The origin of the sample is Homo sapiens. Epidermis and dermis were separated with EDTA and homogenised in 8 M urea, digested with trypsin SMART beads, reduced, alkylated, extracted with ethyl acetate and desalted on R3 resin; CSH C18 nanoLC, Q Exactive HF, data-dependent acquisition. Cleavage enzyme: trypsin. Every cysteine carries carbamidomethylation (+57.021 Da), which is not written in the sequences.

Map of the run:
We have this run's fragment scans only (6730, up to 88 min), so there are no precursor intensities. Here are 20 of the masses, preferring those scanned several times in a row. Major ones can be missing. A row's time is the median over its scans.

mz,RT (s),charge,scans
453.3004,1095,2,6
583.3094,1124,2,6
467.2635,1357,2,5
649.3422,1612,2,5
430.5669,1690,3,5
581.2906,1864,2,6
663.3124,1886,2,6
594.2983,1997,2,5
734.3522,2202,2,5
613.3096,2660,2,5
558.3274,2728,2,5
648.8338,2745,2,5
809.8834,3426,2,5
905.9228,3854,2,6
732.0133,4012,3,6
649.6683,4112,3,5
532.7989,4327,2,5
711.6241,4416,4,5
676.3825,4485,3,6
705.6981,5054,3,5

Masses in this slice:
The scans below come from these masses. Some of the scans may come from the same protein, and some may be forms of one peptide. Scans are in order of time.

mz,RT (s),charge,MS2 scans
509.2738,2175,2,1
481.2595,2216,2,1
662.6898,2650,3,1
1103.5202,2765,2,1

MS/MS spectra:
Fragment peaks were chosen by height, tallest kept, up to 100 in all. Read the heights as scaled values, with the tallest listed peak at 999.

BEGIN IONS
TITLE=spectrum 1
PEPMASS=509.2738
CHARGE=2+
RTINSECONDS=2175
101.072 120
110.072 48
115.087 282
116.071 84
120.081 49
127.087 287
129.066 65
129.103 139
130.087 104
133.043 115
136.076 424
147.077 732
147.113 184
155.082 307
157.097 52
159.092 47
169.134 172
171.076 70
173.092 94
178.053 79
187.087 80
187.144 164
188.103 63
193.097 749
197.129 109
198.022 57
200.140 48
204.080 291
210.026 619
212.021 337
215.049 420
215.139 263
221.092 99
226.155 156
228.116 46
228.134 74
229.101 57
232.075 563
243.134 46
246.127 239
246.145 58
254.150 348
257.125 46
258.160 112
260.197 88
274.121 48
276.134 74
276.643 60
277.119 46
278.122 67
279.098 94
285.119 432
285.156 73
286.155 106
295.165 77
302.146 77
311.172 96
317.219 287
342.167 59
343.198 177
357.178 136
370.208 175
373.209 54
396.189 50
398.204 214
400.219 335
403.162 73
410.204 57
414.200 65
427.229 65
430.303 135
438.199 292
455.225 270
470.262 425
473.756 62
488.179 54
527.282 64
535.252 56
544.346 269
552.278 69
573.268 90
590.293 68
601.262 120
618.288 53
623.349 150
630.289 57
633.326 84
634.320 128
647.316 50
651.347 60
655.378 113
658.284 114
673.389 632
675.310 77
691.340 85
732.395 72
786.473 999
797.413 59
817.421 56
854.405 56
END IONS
Sequence: ACLENLGLK
Confidence: 0.99
Protein: Serpin B5 (SERPINB5, P36952)
Fragment ions: 129.10 y1-H2O+, 130.09 y1-NH3+, 133.04 imm C(cam), 147.11 y1+, 204.08 a2+, 232.08 b2+, 260.20 y2+, 285.16 int(NLG), 317.22 y3+, 357.18 int(LEN), 403.16 int(CLE), 414.20 int(ENLG), 430.30 y4+, 470.26 int(LENL), 473.76 y8++, 544.35 y5+, 655.38 y6-H2O+, 673.39 y6+, 786.47 y7+, 854.41 b8-NH3+

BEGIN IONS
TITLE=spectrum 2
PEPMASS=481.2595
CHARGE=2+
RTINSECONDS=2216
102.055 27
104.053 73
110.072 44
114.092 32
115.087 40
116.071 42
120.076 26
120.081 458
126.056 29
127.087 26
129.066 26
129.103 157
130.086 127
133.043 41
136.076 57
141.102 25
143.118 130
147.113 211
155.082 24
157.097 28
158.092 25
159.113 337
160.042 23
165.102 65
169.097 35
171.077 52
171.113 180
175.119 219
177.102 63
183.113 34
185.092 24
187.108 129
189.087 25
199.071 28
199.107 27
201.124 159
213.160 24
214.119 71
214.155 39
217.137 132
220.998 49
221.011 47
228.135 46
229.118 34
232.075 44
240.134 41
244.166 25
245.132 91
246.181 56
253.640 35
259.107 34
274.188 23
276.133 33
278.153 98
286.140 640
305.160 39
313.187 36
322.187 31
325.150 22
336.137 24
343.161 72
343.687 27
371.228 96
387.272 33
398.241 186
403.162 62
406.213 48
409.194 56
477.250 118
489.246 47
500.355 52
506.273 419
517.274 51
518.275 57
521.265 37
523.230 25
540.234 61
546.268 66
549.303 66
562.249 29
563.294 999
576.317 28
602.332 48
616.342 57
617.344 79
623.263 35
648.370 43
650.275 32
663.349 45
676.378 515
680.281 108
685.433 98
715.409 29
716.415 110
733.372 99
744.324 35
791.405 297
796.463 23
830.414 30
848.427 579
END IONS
Sequence: LGDLGPSFR
Confidence: 0.99
Protein: Perilipin-4 (PLIN4, Q96Q06)
Fragment ions: 120.08 imm F, 127.09 int(GP-CO), 143.12 a2+, 155.08 int(GP), 157.10 int(PS-CO), 158.09 y1-NH3+, 171.11 b2+, 175.12 y1+, 185.09 int(PS), 201.12 int(DL-CO), 229.12 int(DL), 253.64 y4++, 286.14 b3+, 305.16 y2-NH3+, 322.19 y2+, 343.16 int(GDLG), 489.25 y4-NH3+, 506.27 y4+, 546.27 y5-NH3+, 563.29 y5+, 676.38 y6+, 791.41 y7+, 830.41 y8-H2O+, 848.43 y8+

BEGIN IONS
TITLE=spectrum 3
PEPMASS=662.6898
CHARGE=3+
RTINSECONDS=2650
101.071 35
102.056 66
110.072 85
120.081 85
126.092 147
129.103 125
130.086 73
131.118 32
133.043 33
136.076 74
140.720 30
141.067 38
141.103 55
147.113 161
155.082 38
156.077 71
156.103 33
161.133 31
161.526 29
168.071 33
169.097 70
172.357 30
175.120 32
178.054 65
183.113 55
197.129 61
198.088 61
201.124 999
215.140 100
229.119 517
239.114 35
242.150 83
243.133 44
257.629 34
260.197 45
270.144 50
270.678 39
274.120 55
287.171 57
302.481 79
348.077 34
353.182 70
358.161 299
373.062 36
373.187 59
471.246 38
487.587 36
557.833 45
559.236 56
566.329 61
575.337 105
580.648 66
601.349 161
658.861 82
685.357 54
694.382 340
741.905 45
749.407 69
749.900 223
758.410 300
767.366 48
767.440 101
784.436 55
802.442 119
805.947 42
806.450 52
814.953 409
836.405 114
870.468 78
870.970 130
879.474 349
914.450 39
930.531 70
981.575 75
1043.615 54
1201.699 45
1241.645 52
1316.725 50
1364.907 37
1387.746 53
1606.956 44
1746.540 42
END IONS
Sequence: DLELQADSAIKGREEAIK
Confidence: 0.99
Protein: Myosin-11 (MYH11, P35749)
Fragment ions: 101.07 imm Q, 102.06 imm E, 129.10 y1-H2O+, 130.09 y1-NH3+, 147.11 y1+, 201.12 a2+, 215.14 int(LE-CO), 229.12 b2+, 242.15 int(LQ), 243.13 int(LE), 260.20 y2+, 358.16 b3+, 471.25 b4+, 557.83 y10++, 601.35 y11++, 658.86 y12++, 694.38 y13++, 749.41 y14-H2O++, 749.90 y14-NH3++, 758.41 y14++, 767.37 b7-H2O+, 784.44 y7-H2O+, 802.44 y7+, 805.95 y15-H2O++, 806.45 y15-H2O++ isotope, 814.95 y15++, 870.47 y16-H2O++, 870.97 y16-NH3++, 879.47 y16++, 930.53 y8+, 1043.62 y9+, 1201.70 y11+, 1241.65 b12+, 1316.73 y12+, 1387.75 y13+

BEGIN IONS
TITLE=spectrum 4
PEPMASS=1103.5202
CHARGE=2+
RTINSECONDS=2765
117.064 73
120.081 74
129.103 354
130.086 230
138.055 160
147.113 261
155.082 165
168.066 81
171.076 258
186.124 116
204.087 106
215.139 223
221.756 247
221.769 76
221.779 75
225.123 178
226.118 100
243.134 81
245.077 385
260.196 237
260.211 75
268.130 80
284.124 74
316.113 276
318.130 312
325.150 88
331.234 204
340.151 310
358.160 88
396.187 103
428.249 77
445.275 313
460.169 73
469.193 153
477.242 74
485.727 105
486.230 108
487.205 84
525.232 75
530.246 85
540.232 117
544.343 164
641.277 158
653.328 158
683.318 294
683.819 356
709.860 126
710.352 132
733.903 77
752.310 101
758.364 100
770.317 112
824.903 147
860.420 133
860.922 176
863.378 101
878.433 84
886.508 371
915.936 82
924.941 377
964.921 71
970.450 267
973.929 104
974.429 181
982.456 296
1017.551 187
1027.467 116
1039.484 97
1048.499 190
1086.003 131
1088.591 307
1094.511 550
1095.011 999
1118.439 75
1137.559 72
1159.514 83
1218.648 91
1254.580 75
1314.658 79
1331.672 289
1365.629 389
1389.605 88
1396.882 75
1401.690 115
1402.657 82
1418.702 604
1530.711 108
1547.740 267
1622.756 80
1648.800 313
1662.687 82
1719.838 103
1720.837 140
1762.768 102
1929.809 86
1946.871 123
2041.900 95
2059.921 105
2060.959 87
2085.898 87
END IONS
Sequence: ELDEATESNEAMGREVNALK
Confidence: 0.99
Protein: Myosin-11 (MYH11, P35749)
Fragment ions: 129.10 y1-H2O+, 130.09 y1-NH3+, 147.11 y1+, 215.14 a2+, 225.12 b2-H2O+, 243.13 b2+, 245.08 int(DE), 260.20 y2+, 316.11 int(DEA), 318.13 int(TES), 331.23 y3+, 340.15 b3-H2O+, 358.16 b3+, 428.25 y4-NH3+, 445.28 y4+, 460.17 int(ESNE), 469.19 b4-H2O+, 487.21 b4+, 540.23 b5-H2O+, 544.34 y5+, 641.28 b6-H2O+, 709.86 y13++, 770.32 b7-H2O+, 824.90 y15++, 860.42 y16++, 860.92 y16++ isotope, 886.51 y8+, 915.94 y17-H2O++, 924.94 y17++, 964.92 b18-H2O++, 973.93 b18++, 974.43 b18++ isotope, 982.46 y18++, 1017.55 y9+, 1088.59 y10+, 1094.51 prec-H2O++, 1095.01 prec-NH3++, 1118.44 b10+, 1314.66 y12-NH3+, 1331.67 y12+, 1401.69 y13-NH3+, 1418.70 y13+, 1530.71 y14-NH3+, 1547.74 y14+, 1648.80 y15+, 1662.69 b15+, 1719.84 y16+, 1720.84 y16+ isotope, 1929.81 b18-NH3+, 2041.90 b19-H2O+, 2059.92 b19+

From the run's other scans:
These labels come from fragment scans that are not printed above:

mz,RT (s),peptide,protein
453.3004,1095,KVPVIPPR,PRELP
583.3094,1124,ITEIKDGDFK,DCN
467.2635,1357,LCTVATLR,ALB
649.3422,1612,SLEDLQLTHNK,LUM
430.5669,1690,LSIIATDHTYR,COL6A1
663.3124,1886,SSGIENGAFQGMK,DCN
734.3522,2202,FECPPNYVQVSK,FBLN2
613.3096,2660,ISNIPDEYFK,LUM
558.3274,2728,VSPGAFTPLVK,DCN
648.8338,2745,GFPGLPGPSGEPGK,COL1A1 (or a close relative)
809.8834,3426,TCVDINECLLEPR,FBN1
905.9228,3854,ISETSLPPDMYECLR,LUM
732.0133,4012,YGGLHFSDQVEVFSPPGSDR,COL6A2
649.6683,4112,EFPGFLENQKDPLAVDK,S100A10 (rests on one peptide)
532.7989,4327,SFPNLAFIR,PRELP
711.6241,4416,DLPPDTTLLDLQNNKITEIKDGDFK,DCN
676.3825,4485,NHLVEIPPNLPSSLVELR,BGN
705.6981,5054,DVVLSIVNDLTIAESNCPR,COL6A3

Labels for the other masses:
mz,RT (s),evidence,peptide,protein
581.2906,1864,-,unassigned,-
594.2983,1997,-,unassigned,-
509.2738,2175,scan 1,ACLENLGLK,SERPINB5
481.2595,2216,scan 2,LGDLGPSFR,PLIN4
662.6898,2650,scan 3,DLELQADSAIKGREEAIK,MYH11
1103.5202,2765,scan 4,ELDEATESNEAMGREVNALK,MYH11

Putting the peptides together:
- Scans 3 and 4: 2 peptides of Myosin-11 (MYH11, P35749). These scans cover residues 1628-1645 and 1906-1925 of its 1972 residues.